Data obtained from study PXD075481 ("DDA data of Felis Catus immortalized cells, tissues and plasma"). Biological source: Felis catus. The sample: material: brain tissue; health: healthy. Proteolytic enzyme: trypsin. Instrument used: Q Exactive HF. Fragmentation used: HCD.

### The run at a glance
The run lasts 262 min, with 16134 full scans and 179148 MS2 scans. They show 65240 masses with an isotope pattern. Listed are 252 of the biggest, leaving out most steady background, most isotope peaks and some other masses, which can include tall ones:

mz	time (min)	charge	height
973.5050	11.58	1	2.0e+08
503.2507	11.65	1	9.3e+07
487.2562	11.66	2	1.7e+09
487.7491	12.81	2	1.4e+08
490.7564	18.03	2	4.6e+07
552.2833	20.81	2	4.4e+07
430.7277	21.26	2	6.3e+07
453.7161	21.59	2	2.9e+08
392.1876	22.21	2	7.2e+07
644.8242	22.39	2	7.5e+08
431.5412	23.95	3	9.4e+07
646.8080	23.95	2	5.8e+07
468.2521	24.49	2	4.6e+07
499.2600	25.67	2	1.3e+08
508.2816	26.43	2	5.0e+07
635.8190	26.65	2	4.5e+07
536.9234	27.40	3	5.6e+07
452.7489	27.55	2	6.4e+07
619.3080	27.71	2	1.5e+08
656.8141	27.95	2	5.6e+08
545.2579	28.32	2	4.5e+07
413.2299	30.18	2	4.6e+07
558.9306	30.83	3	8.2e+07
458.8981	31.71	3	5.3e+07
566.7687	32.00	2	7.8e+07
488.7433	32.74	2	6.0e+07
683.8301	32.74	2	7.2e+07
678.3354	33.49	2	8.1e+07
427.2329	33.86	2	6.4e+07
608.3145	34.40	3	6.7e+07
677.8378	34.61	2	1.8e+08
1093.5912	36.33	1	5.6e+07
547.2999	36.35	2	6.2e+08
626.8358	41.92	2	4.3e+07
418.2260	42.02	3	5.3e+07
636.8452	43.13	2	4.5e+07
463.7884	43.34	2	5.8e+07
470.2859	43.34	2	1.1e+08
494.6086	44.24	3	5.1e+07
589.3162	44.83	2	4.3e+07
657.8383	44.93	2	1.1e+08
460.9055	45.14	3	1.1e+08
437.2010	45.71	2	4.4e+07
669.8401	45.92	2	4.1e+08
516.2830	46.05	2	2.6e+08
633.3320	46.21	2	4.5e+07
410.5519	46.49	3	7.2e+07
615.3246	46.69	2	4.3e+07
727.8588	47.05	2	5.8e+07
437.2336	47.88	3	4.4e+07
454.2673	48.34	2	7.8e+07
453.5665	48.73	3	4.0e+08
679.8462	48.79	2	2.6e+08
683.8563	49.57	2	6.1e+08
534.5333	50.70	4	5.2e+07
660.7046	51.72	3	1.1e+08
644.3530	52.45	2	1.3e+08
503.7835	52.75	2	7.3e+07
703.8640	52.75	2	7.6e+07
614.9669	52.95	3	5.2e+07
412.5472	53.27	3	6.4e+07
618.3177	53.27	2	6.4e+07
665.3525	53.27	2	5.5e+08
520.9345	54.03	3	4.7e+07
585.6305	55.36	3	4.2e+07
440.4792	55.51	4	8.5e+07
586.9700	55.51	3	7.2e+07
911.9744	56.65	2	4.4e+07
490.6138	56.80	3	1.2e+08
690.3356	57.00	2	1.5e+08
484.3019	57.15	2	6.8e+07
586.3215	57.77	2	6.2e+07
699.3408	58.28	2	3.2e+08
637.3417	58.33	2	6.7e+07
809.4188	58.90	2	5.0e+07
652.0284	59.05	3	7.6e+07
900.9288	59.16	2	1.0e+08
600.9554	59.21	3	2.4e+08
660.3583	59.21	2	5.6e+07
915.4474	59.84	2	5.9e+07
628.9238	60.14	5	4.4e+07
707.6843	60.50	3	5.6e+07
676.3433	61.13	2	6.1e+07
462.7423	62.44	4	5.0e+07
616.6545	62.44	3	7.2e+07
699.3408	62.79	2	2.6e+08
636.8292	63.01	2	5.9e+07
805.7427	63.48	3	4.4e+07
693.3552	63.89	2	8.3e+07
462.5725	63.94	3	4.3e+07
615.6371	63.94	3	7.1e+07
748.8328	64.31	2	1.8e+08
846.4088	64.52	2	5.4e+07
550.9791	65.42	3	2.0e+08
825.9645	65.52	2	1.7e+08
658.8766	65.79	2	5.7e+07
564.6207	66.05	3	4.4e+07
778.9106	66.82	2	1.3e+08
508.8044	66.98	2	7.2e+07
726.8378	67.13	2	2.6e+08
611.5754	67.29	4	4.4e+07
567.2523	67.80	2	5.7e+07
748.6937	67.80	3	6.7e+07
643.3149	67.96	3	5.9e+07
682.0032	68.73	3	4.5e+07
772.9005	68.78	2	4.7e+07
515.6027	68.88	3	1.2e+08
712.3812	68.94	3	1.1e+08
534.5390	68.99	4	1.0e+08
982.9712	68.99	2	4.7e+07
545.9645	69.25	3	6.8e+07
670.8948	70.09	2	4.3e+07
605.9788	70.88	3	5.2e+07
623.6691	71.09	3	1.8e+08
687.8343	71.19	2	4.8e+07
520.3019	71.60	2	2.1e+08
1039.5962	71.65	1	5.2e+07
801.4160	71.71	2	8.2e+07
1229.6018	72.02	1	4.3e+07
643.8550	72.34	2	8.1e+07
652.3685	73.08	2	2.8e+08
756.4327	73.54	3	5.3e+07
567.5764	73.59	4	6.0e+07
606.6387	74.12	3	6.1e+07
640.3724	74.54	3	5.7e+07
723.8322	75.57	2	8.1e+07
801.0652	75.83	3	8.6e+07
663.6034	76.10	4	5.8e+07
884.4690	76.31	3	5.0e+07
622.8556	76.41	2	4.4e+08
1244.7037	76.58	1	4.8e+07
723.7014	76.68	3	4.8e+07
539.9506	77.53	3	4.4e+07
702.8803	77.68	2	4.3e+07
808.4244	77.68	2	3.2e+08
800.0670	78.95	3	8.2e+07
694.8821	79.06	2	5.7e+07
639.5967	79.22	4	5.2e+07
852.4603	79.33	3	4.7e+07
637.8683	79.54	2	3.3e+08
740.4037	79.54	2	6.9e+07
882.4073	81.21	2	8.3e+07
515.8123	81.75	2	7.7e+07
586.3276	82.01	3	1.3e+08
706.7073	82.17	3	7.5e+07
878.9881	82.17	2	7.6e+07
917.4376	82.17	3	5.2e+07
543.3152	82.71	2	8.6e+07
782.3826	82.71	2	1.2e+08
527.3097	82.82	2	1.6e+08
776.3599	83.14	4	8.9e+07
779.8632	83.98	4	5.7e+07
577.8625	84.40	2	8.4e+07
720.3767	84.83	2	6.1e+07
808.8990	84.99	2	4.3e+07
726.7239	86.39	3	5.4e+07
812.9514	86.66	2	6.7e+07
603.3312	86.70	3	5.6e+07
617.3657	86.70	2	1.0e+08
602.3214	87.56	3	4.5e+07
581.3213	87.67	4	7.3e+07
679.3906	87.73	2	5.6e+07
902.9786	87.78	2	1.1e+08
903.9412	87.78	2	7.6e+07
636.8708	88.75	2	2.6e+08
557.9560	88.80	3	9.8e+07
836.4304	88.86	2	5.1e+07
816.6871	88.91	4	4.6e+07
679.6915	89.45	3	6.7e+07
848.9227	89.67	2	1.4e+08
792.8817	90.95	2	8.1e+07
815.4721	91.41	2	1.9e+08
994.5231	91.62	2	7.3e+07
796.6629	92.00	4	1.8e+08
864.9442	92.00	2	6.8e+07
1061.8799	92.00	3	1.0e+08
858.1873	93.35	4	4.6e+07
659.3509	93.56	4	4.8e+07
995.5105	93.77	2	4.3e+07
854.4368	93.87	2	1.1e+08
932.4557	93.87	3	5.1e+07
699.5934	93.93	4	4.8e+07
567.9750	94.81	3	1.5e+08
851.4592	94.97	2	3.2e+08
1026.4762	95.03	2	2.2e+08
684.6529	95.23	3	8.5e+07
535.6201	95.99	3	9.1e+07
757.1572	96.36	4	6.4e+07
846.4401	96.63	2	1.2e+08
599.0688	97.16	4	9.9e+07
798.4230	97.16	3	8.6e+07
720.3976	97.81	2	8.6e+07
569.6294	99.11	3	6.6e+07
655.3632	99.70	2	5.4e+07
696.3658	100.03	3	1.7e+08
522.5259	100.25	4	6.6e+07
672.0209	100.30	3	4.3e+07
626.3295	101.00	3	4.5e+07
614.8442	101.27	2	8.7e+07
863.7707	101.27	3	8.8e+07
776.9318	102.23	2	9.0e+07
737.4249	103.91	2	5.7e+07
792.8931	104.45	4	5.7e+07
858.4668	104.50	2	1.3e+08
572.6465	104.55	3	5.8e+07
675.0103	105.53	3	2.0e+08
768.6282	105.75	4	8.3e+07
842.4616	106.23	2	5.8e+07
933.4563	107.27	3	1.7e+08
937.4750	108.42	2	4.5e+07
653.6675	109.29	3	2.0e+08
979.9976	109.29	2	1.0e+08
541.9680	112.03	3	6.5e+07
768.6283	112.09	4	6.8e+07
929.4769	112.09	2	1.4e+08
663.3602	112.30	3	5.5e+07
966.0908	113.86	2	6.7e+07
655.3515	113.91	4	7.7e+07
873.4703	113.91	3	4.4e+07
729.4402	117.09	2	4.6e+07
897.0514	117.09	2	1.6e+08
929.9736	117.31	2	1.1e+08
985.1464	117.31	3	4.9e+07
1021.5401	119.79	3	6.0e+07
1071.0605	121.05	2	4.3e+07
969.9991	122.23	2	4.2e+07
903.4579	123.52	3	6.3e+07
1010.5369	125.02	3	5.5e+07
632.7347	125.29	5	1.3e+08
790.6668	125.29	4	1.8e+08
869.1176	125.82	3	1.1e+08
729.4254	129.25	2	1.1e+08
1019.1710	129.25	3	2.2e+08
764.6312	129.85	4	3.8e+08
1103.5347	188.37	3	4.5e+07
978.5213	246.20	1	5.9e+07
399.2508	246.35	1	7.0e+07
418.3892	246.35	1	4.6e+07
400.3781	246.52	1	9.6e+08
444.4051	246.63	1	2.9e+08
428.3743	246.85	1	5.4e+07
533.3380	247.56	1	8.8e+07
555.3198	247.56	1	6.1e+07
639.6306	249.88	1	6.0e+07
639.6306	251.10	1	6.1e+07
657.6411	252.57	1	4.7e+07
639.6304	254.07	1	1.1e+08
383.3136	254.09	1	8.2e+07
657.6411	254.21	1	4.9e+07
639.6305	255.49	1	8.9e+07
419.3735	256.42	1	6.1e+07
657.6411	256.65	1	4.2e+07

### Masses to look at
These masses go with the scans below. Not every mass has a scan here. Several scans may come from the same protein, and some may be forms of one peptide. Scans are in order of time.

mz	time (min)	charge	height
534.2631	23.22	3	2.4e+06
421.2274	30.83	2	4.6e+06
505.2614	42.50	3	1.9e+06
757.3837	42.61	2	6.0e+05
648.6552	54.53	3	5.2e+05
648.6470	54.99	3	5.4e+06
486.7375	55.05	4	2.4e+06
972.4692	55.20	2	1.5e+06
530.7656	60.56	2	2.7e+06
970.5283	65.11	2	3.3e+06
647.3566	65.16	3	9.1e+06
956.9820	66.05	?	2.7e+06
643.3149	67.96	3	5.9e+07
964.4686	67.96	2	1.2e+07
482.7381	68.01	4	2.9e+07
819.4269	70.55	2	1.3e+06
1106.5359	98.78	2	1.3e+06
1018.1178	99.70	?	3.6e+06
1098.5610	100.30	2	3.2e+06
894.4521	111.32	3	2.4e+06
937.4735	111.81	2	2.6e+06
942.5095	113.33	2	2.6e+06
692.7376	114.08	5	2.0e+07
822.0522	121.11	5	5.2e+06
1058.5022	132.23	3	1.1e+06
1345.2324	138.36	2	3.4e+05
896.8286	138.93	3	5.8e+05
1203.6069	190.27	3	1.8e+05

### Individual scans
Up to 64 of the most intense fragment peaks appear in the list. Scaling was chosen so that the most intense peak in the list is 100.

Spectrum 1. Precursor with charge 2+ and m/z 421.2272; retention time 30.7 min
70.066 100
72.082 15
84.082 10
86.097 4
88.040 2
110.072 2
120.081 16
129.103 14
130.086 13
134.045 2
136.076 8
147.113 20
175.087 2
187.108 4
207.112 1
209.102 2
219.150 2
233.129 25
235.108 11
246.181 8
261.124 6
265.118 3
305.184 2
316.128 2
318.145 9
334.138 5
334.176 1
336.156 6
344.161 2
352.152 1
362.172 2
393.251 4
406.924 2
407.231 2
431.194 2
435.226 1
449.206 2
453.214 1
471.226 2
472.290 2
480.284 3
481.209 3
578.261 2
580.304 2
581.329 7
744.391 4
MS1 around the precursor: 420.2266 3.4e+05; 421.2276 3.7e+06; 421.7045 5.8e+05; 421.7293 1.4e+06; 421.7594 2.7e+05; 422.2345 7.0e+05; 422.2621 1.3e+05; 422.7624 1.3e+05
What it could be: {"PYTSFVK": "99%"}
Protein: ADF-H domain-containing protein (CFL2, A0ABI7WY90)
Assignments:
Imm-P 70.066
Imm-V 72.082
Imm-K-NH3 84.082
Imm-F 120.081
y1-H2O 129.103
y1-NH3 130.086
Imm-Y 136.076
y1 147.113
SF-CO internal 207.112
a2 233.129
SF internal 235.108
y2 246.181
b2 261.124
YT internal 265.118
TSF-H2O internal 318.145
YTS-H2O internal 334.138
a3 334.176
TSF internal 336.156
b3-H2O 344.161
YTS internal 352.152
b3 362.172
y3 393.251
b4-H2O 431.194
TSFV internal 435.226
b4 449.206
y4 480.284
b5-H2O 578.261
y5 581.329
y6 744.391

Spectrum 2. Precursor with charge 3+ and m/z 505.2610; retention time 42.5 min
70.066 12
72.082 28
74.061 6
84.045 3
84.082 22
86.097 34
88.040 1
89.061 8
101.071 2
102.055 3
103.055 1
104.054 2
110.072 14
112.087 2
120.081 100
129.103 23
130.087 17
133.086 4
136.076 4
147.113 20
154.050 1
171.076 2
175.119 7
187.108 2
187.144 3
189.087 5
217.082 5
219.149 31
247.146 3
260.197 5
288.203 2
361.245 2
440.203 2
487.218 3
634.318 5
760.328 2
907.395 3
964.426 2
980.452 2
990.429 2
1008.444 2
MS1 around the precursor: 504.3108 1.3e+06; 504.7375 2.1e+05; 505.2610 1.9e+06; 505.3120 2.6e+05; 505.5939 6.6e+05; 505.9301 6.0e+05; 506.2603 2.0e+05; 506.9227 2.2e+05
What it could be: {"FVSEADRNSFTLK": "90%"}
Protein: Heat shock 70 kDa protein 4 (HSPA4, A0ABI7ZVE3)
Assignments:
Imm-V 72.082
y1++ 74.061
Imm-E-H2O 84.045
Imm-K-NH3 84.082
Imm-L/I 86.097
Imm-D 88.040
Imm-E 102.055
Imm-R-NH3 112.087
Imm-F 120.081
y1-H2O 129.103
y1-NH3 130.087
y1 147.113
VS internal 187.108
SE-CO internal 189.087
SE internal 217.082
a2 219.149
b2 247.146
y2 260.197
y3 361.245
y11++ 634.318

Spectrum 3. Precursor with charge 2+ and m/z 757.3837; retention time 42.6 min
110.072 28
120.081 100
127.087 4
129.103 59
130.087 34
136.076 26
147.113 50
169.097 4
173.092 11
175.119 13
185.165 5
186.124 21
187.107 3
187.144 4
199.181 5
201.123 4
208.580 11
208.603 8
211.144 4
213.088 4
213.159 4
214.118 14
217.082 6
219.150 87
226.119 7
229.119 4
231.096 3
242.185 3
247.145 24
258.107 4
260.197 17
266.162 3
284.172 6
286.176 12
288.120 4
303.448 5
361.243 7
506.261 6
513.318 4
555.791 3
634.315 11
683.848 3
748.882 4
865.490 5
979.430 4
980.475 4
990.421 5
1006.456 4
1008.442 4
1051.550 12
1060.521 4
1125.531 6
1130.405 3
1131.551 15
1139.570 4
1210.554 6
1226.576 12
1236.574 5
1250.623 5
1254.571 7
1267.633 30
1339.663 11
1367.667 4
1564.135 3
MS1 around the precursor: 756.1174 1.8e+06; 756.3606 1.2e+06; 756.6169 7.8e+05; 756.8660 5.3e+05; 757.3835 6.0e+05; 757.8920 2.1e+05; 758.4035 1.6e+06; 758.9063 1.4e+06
The same neutral mass as scan 2, in a different charge state and at about the same time. The peaks in common include that scan's b2, y1, y2, y3 and y11++.
What it could be: {"FVSEADRNSFTLK": "99%"}
Protein: Heat shock 70 kDa protein 4 (HSPA4, A0ABI7ZVE3)
Assignments:
Imm-F 120.081
y1-H2O 129.103
y1-NH3 130.087
y1 147.113
VS-H2O internal 169.097
VS internal 187.107
SE internal 217.082
a2 219.150
y2-H2O 242.185
b2 247.145
y2 260.197
SEA internal 288.120
y3 361.243
y11++ 634.315
y12++ 683.848
p-NH3++ 748.882
y7 865.490
b9 1006.456
y9 1051.550
a11 1226.576
b11-H2O 1236.574
b11 1254.571
y11 1267.633
a12 1339.663
b12 1367.667

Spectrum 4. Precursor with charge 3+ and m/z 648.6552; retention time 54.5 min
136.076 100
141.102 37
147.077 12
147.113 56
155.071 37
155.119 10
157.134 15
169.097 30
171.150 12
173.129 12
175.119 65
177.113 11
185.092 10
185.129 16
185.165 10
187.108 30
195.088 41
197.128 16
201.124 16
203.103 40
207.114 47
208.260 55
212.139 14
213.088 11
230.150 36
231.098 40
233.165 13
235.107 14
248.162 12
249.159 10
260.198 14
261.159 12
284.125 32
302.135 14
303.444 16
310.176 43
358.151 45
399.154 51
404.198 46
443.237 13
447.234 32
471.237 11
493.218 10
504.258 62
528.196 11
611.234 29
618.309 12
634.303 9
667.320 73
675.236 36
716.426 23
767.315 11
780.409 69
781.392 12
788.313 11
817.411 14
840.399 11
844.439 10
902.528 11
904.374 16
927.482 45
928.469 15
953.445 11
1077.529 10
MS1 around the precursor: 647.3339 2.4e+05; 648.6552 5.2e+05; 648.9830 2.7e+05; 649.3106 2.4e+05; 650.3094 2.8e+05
What it could be: {"TKPADDEM[+15.9949]LFIYGHYK": "99%"}
Protein: Acyl-CoA-binding protein (REEP5, A0ABI7WN12)
Assignments:
Imm-Y 136.076
y2-NH3++ 147.077
y1 147.113
b2-H2O 212.139
b2 230.150
PAD internal 284.125
y2 310.176
YGH internal 358.151
PADD internal 399.154
y3 447.234
IYGH internal 471.237
y4 504.258
PADDE internal 528.196
y5 667.320
y6 780.409
b8 904.374
y7 927.482

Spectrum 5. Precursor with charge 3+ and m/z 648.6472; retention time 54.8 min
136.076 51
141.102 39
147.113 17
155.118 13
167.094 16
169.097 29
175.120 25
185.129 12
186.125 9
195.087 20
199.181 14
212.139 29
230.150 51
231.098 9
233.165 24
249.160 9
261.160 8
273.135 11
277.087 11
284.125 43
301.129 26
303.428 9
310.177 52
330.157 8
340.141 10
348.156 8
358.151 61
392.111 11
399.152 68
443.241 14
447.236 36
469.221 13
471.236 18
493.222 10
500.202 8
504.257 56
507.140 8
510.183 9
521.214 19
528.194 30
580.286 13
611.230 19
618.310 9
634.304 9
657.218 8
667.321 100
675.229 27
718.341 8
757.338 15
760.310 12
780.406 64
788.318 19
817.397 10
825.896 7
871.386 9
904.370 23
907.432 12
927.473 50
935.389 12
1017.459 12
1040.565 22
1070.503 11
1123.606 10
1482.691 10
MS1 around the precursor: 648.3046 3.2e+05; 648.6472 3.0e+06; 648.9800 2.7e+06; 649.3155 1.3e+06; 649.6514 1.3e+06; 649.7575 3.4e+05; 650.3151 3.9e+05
Same precursor as scan 4 and at about the same time. The peaks in common include that scan's b8, y1, y2, y3, y4, y5, y6 and y7.
What it could be: {"TKPADDEM[+15.9949]LFIYGHYK": "99%"}
Protein: Acyl-CoA-binding protein (REEP5, A0ABI7WN12)
Assignments:
Imm-Y 136.076
PA-CO internal 141.102
y1 147.113
GH-CO internal 167.094
PA internal 169.097
GH internal 195.087
b2-H2O 212.139
b2 230.150
LF-CO internal 233.165
LF internal 261.160
HY-CO internal 273.135
EM[+15.9949] internal 277.087
PAD internal 284.125
HY internal 301.129
y2 310.177
YGH internal 358.151
DEM[+15.9949] internal 392.111
PADD internal 399.152
y3 447.236
IYGH internal 471.236
y4 504.257
DDEM[+15.9949] internal 507.140
YGHY internal 521.214
PADDE internal 528.194
y5 667.321
PADDEM[+15.9949] internal 675.229
b7 757.338
y6 780.406
b8 904.370
y7 927.473
b9 1017.459
y8 1040.565
y12-CH4SO 1482.691

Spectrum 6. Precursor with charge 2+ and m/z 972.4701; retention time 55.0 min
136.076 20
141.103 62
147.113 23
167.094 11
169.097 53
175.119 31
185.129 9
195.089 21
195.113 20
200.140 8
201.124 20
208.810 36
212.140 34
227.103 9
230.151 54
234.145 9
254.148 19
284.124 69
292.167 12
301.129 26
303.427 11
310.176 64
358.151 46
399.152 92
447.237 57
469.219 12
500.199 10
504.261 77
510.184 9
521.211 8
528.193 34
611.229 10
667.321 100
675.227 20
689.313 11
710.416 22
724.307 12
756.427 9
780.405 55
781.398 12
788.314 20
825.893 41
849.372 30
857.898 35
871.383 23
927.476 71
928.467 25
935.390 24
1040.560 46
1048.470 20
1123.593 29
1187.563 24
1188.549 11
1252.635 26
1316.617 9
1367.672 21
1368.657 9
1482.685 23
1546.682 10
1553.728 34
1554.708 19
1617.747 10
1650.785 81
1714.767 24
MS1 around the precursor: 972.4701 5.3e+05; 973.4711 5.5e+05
The same neutral mass as scan 5, in a different charge state and at about the same time. The peaks in common include scan 5's y1, y2, y3, y4, y5, y6, y7 and y8.
What it could be: {"TKPADDEM[+15.9949]LFIYGHYK": "99%"}
Protein: Acyl-CoA-binding protein (REEP5, A0ABI7WN12)
Assignments:
Imm-Y 136.076
y1 147.113
b2-H2O 212.140
b2 230.151
PAD internal 284.124
y2-H2O 292.167
y2 310.176
YGH internal 358.151
PADD internal 399.152
y3 447.237
y4 504.261
PADDE internal 528.193
y5 667.321
PADDEM[+15.9949] internal 675.227
y6 780.405
y14-CH4SO++ 825.893
y14-NH3++ 849.372
y14++ 857.898
y7 927.476
y8 1040.560
y9-CH4SO 1123.593
y10-CH4SO 1252.635
y11-CH4SO 1367.672
y12-CH4SO 1482.685
y12 1546.682
y13-CH4SO 1553.728
y13 1617.747
y14-CH4SO 1650.785
y14 1714.767

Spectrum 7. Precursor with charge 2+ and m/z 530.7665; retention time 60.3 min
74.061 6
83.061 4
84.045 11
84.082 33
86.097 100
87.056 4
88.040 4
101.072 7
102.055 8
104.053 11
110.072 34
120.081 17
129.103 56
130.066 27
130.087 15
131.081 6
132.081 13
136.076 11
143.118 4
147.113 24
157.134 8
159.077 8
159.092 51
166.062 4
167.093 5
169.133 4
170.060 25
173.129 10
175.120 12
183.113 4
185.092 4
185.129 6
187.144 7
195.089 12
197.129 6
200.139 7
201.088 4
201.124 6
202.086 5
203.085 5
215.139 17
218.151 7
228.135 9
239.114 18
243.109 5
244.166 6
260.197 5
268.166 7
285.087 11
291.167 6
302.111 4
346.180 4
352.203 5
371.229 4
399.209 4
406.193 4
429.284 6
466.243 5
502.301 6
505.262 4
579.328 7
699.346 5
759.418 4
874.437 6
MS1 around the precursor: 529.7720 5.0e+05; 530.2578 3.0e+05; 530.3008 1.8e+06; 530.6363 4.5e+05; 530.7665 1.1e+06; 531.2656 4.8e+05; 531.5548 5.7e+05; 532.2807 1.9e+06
What it could be: {"WDAWNQLK": "99%"}
Protein: Acyl-CoA-binding protein (REEP5, A0ABI7WN12)
Assignments:
Imm-Q-NH3 84.045
Imm-K-NH3 84.082
Imm-L/I 86.097
Imm-N 87.056
Imm-D 88.040
Imm-Q 101.072
y1-H2O 129.103
y1-NH3 130.087
y1 147.113
Imm-W 159.092
y2 260.197
b2 302.111
y3-NH3 371.229
y4 502.301
y6 759.418
y7 874.437

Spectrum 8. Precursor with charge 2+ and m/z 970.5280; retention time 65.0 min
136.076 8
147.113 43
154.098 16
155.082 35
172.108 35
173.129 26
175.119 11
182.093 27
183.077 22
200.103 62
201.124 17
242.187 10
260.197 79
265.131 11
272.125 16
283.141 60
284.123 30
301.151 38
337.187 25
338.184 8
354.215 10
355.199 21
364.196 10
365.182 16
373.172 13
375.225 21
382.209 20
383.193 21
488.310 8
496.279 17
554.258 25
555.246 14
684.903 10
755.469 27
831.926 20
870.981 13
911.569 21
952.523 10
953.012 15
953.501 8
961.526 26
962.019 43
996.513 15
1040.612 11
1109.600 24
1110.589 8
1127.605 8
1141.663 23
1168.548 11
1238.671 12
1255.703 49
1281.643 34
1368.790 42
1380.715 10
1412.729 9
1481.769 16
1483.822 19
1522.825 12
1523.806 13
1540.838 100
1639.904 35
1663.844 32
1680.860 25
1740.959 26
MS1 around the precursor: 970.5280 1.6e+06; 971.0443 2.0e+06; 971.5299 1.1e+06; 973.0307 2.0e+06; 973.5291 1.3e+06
What it could be: {"QATVGDINTERPGLLDLK": "99%"}
Protein: Acyl-CoA-binding protein (REEP5, A0ABI7WN12)
Assignments:
y1 147.113
PG internal 155.082
a2 172.108
TV-CO internal 173.129
b2-H2O 182.093
b2-NH3 183.077
b2 200.103
TV internal 201.124
y2-H2O 242.187
y2 260.197
VGD internal 272.125
b3-H2O 283.141
b3-NH3 284.123
b3 301.151
TVGD internal 373.172
y3 375.225
b4-H2O 382.209
b4-NH3 383.193
y4 488.310
PGLLD internal 496.279
b6-H2O 554.258
b6-NH3 555.246
y12++ 684.903
y7 755.469
b16-H2O++ 831.926
y16++ 870.981
y8 911.569
p-H2O++ 961.526
p-NH3++ 962.019
y9 1040.612
y10 1141.663
y11-NH3 1238.671
y11 1255.703
y12 1368.790
y13 1483.822
y14-H2O 1522.825
y14-NH3 1523.806
y14 1540.838
y15 1639.904
b16-NH3 1663.844
b16 1680.860
y16 1740.959

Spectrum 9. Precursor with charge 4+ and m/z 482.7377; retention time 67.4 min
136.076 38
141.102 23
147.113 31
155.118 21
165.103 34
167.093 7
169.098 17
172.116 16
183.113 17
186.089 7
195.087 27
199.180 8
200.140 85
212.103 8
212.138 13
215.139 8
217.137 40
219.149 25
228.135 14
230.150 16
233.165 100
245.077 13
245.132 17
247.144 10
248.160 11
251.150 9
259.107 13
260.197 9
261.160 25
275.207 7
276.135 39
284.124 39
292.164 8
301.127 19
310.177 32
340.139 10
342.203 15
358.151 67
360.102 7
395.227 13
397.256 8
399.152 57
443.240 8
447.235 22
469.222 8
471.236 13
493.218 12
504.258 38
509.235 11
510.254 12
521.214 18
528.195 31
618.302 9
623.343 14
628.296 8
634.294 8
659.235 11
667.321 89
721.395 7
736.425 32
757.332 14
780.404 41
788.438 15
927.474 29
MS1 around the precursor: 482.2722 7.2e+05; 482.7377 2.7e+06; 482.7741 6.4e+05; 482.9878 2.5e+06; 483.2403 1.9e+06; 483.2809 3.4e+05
Relative to scan 5, this peptide measures about 16.00 Da lighter. The peaks in common include that scan's b7, y1, y2, y3, y4, y5, y6 and y7.
What it could be: {"TKPADDEMLFIYGHYK": "99%"}
Protein: Acyl-CoA-binding protein (REEP5, A0ABI7WN12)
Assignments:
Imm-Y 136.076
y1 147.113
b2-H2O 212.138
b2 230.150
PAD internal 284.124
y2-H2O 292.164
y2 310.177
YGH internal 358.151
DDE internal 360.102
PADD internal 399.152
y3 447.235
IYGH internal 471.236
y4 504.258
YGHY internal 521.214
PADDE internal 528.195
b6 628.296
PADDEM internal 659.235
y5 667.321
b7 757.332
y6 780.404
y7 927.474

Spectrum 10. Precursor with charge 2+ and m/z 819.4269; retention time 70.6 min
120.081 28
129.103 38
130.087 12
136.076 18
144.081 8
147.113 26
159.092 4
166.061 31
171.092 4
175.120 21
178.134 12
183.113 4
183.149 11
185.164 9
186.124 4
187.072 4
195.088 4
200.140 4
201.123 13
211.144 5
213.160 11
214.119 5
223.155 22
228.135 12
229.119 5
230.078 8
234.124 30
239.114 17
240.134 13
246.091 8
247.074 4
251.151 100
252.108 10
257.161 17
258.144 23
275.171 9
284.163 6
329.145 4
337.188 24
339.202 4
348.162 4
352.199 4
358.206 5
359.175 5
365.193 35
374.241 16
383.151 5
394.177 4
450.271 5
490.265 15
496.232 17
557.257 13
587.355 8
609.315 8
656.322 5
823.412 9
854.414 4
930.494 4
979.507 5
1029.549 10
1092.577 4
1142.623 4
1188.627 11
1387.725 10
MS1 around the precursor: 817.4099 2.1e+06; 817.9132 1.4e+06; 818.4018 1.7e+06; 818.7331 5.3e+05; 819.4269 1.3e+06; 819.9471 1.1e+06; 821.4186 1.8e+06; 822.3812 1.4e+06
What it could be: {"LHNMIVDLDNVVQK": "99%"}
Protein: MICOS complex subunit MIC60 (IMMT, A0ABI7VZU1)
Assignments:
y1-H2O 129.103
y1-NH3 130.087
y1 147.113
a2 223.155
b2 251.151
y2-H2O 257.161
y2-NH3 258.144
y2 275.171
DNV internal 329.145
b3-NH3 348.162
NMI internal 359.175
b3 365.193
y3 374.241
HNM internal 383.151
b4 496.232
y5 587.355
b5 609.315
b7 823.412
y8 930.494
y9 1029.549
y10 1142.623
y12 1387.725

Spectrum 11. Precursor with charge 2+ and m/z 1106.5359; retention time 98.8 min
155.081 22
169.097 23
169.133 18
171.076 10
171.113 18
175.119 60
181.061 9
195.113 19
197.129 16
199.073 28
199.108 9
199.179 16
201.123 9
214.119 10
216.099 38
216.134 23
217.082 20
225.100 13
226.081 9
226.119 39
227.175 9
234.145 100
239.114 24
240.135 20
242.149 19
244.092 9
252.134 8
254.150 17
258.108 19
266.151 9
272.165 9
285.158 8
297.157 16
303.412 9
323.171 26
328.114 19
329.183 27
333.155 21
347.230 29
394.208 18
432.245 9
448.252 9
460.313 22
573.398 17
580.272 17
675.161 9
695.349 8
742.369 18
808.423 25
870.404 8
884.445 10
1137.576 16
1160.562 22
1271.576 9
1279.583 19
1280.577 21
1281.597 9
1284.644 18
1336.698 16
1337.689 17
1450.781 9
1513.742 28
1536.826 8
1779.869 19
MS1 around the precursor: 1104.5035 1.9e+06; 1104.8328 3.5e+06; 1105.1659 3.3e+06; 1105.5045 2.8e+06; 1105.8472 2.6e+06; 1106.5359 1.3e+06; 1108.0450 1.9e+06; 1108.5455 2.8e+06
What it could be: {"LSQEQIDNFTLDINTAYAR": "90%"}
Protein: MICOS complex subunit MIC60 (IMMT, A0ABI7VZU1)
Assignments:
y1 175.119
b2 201.123
b3 329.183
y6 695.349
y7 808.423
y10 1137.576
y11 1284.644
y13 1513.742

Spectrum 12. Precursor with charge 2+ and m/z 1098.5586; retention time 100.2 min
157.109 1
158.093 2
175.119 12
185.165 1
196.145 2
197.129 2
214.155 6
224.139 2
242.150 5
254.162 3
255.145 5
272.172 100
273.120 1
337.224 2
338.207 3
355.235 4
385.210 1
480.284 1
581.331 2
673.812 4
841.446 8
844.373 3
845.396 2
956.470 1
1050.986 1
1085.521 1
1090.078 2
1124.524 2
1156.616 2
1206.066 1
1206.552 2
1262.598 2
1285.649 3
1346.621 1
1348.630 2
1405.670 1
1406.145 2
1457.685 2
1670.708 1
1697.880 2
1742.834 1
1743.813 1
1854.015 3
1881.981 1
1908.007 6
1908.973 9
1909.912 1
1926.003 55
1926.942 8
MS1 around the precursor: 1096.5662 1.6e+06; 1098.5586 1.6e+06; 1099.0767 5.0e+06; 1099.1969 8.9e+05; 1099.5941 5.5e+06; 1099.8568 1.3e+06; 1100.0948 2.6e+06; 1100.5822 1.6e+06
What it could be: {"QILVGDIGDTVEDPYTSFVK": "90%"}
Protein: ADF-H domain-containing protein (CFL2, A0ABI7WY90)
Assignments:
a2 214.155
b2-H2O 224.139
b2 242.150
b3-H2O 337.224
b3-NH3 338.207
b3 355.235
y4 480.284
y5 581.331
y7 841.446
y8 956.470
y9 1085.521
y11 1285.649
y13 1457.685
y16 1742.834

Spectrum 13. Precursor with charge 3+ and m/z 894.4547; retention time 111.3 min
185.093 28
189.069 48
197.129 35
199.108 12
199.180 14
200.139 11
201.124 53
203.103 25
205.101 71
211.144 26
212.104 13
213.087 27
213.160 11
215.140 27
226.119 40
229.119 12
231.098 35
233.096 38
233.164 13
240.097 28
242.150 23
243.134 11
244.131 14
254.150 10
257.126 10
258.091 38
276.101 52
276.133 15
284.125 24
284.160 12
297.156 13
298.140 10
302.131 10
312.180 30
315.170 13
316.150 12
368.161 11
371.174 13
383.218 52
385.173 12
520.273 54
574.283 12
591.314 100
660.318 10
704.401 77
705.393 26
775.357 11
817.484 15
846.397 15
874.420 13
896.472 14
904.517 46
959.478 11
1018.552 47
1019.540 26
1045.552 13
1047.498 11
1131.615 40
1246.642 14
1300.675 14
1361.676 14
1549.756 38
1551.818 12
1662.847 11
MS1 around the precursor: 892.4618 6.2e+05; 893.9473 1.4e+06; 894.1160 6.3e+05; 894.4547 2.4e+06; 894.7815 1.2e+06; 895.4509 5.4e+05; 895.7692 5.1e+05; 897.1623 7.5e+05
What it could be: {"GMSISDLADKLSTDDLNSLIAHAHR picked at isotope +1": "99%"}
Protein: MICOS complex subunit MIC60 (IMMT, A0ABI7VZU1)
Assignments:
b2 189.069
SI internal 201.124
DL internal 229.119
b3-H2O 258.091
b3 276.101
ISD-H2O internal 298.140
y2 312.180
ISD internal 316.150
b4-H2O 371.174
y3 383.218
y4 520.273
y5-NH3 574.283
y5 591.314
b13++ 660.318
y6 704.401
b8 775.357
y7 817.484
y8 904.517
y9 1018.552
y19++ 1045.552
y11 1246.642
y12 1361.676
y14 1549.756
y15 1662.847

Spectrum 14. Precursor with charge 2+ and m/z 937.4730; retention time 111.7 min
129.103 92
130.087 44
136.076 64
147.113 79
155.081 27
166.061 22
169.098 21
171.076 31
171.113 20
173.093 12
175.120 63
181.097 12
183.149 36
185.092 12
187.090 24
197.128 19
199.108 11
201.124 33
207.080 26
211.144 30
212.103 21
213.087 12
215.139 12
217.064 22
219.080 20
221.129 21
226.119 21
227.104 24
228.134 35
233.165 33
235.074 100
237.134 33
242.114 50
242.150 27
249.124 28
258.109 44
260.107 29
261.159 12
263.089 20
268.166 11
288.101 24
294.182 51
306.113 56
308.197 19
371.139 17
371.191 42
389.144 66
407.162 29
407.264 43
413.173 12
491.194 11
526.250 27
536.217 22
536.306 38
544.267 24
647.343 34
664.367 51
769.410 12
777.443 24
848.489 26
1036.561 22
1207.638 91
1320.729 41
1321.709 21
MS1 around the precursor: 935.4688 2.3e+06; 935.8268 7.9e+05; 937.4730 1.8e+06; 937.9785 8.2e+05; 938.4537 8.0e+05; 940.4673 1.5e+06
What it could be: no confident match

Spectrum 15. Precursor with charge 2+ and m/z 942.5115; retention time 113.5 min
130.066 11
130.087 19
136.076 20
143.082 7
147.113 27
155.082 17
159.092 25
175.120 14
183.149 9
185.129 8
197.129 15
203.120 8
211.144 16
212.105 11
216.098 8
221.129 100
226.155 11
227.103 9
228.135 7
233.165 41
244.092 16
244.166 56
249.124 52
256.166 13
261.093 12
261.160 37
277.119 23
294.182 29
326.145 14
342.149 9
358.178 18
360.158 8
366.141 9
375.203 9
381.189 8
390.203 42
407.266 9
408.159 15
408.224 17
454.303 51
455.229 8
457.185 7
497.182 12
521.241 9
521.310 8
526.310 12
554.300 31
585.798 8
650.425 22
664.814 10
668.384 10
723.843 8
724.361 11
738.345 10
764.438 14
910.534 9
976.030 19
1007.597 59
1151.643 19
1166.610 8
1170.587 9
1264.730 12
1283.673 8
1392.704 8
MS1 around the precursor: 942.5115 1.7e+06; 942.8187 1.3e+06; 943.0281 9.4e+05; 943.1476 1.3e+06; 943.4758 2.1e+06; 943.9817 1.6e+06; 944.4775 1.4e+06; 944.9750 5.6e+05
What it could be: {"LFEMVLGSPPYPVPLPK": "99%"}
Protein: MICOS complex subunit MIC60 (IMMT, A0ABI7VZU1)
Assignments:
y1-NH3 130.087
Imm-Y 136.076
y1 147.113
y2-H2O 226.155
a2 233.165
y2 244.166
b2 261.160
PVP internal 294.182
EMV-H2O internal 342.149
PPY internal 358.178
EMV internal 360.158
b3 390.203
PVPL internal 407.266
FEM internal 408.159
y4 454.303
PPYP internal 455.229
b4 521.241
PPYPV internal 554.300
y6 650.425
y8 910.534
y9 1007.597
y11 1151.643
y12 1264.730

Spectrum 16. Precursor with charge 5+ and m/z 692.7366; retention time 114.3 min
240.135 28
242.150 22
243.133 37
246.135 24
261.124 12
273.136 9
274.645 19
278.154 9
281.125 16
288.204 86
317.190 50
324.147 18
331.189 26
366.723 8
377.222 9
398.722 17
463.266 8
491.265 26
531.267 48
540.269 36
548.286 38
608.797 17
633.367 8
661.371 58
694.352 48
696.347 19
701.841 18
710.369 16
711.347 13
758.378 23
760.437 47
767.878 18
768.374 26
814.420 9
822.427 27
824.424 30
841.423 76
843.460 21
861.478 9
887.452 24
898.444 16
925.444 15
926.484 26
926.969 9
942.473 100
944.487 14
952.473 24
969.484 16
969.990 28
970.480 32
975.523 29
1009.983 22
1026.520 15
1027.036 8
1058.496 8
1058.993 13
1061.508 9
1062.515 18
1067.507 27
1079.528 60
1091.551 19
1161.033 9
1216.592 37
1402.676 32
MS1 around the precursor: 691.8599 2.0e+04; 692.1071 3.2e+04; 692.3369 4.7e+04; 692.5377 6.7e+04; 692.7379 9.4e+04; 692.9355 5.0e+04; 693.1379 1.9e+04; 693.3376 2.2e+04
What it could be: {"YPIEH[+15.9949]GIVTNWDDMEKIWHHTFYNELR": "55%", "YPIEHGIVTNW[+15.9949]DDMEKIWHHTFYNELR": "35%"}
Protein: Actin, cytoplasmic 1 (ACTB, A0ABI7WIJ4)
Assignments (first sequence):
IE internal 243.133
b2 261.124
y2 288.204
WH internal 324.147
y8-H2O++ 531.267
y8++ 540.269
y9++ 608.797
y5 694.352
y10++ 701.841
y11++ 758.378
y12++ 822.427
y6 841.423
y7-NH3 925.444
y7 942.473
y14++ 952.473
y15++ 1009.983
b9 1026.520
y16-H2O++ 1058.496
y16-NH3++ 1058.993
y8-H2O 1061.508
y8-NH3 1062.515
y16++ 1067.507
y8 1079.528
y9 1216.592
y10 1402.676

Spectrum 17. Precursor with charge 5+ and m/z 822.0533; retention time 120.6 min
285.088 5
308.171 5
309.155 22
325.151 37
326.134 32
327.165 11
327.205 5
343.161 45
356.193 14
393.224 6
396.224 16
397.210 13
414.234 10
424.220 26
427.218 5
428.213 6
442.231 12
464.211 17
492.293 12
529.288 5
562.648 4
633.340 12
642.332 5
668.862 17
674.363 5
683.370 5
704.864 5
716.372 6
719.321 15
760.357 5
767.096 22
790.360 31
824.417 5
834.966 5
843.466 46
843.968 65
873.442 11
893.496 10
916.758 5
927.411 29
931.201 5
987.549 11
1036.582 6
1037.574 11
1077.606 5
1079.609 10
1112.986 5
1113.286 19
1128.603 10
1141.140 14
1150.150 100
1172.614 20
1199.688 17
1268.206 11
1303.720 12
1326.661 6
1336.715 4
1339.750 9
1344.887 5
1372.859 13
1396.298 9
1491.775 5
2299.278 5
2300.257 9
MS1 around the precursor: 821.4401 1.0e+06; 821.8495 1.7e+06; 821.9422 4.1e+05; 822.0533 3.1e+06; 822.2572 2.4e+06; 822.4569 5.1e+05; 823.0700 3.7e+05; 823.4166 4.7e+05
What it could be: unidentified

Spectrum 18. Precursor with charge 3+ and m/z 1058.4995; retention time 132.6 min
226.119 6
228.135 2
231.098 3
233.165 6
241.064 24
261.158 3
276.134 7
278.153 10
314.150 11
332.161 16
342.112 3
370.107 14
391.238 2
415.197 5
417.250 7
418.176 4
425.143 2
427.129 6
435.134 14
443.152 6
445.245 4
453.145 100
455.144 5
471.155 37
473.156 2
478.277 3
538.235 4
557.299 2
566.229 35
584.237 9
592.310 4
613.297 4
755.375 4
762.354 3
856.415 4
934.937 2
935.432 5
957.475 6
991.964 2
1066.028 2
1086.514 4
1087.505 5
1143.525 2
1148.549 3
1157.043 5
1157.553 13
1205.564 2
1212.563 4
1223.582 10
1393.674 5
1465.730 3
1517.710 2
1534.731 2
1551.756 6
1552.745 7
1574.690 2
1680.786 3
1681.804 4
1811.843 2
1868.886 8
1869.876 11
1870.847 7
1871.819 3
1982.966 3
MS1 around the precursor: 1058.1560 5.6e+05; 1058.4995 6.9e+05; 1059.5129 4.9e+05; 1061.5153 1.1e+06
What it could be: {"C[+57.0215]PESIFQPSFLGIESSGIHETTFNSIM[+15.9949]K picked at isotope +1": "45%", "C[+57.0215]PESIFQ[+0.9840]PSFLGIESSGIHETTFNSIM[+15.9949]K": "15%"}
Protein: a variant or close relative of Actin, cytoplasmic 1 (ACTB, A0ABI7WIJ4), if the peptide is right
Assignments (first sequence):
y6 755.375
y7 856.415
y8 957.475
y9 1086.514
y10-H2O 1205.564
y10 1223.582
y12 1393.674

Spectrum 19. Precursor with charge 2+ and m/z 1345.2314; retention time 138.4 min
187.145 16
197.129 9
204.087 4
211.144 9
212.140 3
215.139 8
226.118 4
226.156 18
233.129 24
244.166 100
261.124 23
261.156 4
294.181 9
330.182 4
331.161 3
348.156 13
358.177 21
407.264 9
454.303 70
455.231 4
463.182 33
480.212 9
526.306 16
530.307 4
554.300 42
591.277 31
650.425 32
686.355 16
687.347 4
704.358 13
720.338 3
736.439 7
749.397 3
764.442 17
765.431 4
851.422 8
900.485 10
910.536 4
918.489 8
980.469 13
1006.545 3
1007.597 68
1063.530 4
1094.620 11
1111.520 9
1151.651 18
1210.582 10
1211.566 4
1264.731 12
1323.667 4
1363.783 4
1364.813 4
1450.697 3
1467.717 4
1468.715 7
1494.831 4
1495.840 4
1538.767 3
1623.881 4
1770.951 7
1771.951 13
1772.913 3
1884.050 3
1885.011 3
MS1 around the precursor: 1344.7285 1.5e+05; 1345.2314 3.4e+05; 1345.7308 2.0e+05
What it could be: {"TIPYSDKLFEMVLGSPPYPVPLPK picked at isotope +1": "99%"}
Protein: MICOS complex subunit MIC60 (IMMT, A0ABI7VZU1)
Assignments:
a2 187.145
b2-H2O 197.129
IP internal 211.144
b2 215.139
y2-H2O 226.156
PY-CO internal 233.129
y2 244.166
PY internal 261.124
b3-H2O 294.181
SDK internal 331.161
PYS internal 348.156
PPY internal 358.177
PVPL internal 407.264
y4 454.303
PPYP internal 455.231
PYSD internal 463.182
PPYPV internal 554.300
PYSDK internal 591.277
y6 650.425
b12-NH3++ 704.358
b8-H2O 900.485
y8 910.536
b8 918.489
y9 1007.597
y10 1094.620
y11 1151.651
y12 1264.731
y13 1363.783
y14 1494.831
y14 isotope 1495.840
y15 1623.881
y16 1770.951
y16 isotope 1771.951
y17 1884.050

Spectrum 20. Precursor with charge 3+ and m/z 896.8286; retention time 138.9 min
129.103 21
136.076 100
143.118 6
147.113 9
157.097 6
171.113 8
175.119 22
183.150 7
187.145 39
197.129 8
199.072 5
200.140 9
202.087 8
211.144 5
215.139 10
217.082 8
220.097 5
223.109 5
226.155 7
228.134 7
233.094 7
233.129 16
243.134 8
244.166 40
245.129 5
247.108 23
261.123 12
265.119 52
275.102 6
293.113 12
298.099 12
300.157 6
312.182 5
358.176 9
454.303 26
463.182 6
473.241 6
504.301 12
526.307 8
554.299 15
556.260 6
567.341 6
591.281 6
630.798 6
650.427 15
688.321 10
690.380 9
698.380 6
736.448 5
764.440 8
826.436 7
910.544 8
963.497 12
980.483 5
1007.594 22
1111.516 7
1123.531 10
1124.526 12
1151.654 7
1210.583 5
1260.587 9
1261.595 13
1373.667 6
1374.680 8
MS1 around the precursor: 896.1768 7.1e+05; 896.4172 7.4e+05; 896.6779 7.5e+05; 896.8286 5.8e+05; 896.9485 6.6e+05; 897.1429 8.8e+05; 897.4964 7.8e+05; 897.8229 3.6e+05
Compared with scan 15, the neutral mass is about 804.46 Da heavier. The peaks in common include scan 15's y1, y2, y4, y6, y8, y9 and y11.
What it could be: {"TIPYSDKLFEMVLGSPPYPVPLPK": "90%"}
Protein: MICOS complex subunit MIC60 (IMMT, A0ABI7VZU1)
Assignments:
y1-H2O 129.103
Imm-Y 136.076
y1 147.113
a2 187.145
b2-H2O 197.129
b2 215.139
y2-H2O 226.155
y2 244.166
PPY internal 358.176
y4 454.303
PYSD internal 463.182
EMVL internal 473.241
y9++ 504.301
PPYPV internal 554.299
PYSDK internal 591.281
y6 650.427
y8 910.544
y9 1007.594
y11 1151.654

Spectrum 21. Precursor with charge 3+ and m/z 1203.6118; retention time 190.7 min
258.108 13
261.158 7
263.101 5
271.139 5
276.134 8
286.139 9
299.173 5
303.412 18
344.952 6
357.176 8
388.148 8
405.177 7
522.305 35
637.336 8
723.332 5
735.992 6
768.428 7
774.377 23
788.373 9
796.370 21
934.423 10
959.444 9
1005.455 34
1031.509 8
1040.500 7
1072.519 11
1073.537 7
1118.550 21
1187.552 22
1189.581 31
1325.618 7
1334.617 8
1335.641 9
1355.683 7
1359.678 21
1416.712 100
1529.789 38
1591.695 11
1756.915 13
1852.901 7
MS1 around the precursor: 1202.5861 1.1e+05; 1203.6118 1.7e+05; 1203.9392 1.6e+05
What it could be: {"KLDTNSDGQLDFQEFLNLIGGLAIAC[+57.0215]HDSFLR picked at isotope +1": "95%"}
Protein: Protein S100 (S100A11, A0ABI7ZF55)
Assignments:
QE internal 258.108
FL internal 261.158
DF internal 263.101
FQ internal 276.134
GQL internal 299.173
QLD internal 357.176
SDGQ internal 388.148
FQE internal 405.177
y4 522.305
y5 637.336
b13-NH3++ 723.332
b7 774.377
b14++ 796.370
y7 934.423
b9 959.444
y8 1005.455
b18-NH3++ 1031.509
b10 1072.519
y9 1118.550
b11 1187.552
y10 1189.581
b12 1334.617
y12 1359.678
y13 1416.712
y14 1529.789
b14 1591.695
y16 1756.915

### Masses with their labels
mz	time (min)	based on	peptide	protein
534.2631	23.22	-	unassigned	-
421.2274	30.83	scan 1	PYTSFVK	CFL2
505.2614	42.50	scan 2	FVSEADRNSFTLK	HSPA4
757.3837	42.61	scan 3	FVSEADRNSFTLK	HSPA4
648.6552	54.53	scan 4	TKPADDEM[+15.9949]LFIYGHYK	REEP5
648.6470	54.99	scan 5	TKPADDEM[+15.9949]LFIYGHYK	REEP5
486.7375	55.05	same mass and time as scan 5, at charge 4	TKPADDEM[+15.9949]LFIYGHYK	REEP5
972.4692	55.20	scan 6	TKPADDEM[+15.9949]LFIYGHYK	REEP5
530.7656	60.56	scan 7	WDAWNQLK	REEP5
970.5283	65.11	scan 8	QATVGDINTERPGLLDLK	REEP5
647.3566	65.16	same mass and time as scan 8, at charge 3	QATVGDINTERPGLLDLK	REEP5
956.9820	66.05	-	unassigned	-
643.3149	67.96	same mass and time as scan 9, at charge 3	TKPADDEMLFIYGHYK	REEP5
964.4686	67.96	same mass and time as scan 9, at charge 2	TKPADDEMLFIYGHYK	REEP5
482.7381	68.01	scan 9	TKPADDEMLFIYGHYK	REEP5
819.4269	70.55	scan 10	LHNMIVDLDNVVQK	IMMT
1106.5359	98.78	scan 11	LSQEQIDNFTLDINTAYAR	IMMT
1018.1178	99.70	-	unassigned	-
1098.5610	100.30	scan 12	QILVGDIGDTVEDPYTSFVK	CFL2
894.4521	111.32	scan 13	GMSISDLADKLSTDDLNSLIAHAHR picked at isotope +1	IMMT
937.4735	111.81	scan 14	unassigned	-
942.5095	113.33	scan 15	LFEMVLGSPPYPVPLPK	IMMT
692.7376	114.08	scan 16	YPIEH[+15.9949]GIVTNWDDMEKIWHHTFYNELR (site uncertain)	ACTB
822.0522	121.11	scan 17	unassigned	-
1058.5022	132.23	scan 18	C[+57.0215]PESIFQPSFLGIESSGIHETTFNSIM[+15.9949]K picked at isotope +1 (only a guess)	a variant or close relative of ACTB, if the peptide is right
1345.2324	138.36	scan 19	TIPYSDKLFEMVLGSPPYPVPLPK picked at isotope +1	IMMT
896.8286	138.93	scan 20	TIPYSDKLFEMVLGSPPYPVPLPK	IMMT
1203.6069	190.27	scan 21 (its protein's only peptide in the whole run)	KLDTNSDGQLDFQEFLNLIGGLAIAC[+57.0215]HDSFLR picked at isotope +1	S100A11 (rests on one peptide)

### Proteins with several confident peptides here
- Scans 1 and 12: 2 peptides of ADF-H domain-containing protein (CFL2, A0ABI7WY90). These scans cover residues 54-73 of its 166 residues.
- Scans 4, 5, 6, 7, 8 and 9: 3 peptides of Acyl-CoA-binding protein (REEP5, A0ABI7WN12). These scans cover residues 108-141 and 146-153 of its 177 residues.
- Scans 10, 11, 13, 15, 19 and 20: 5 peptides of MICOS complex subunit MIC60 (IMMT, A0ABI7VZU1). These scans cover residues 78-101, 330-343, 385-409 and 526-544 of its 757 residues.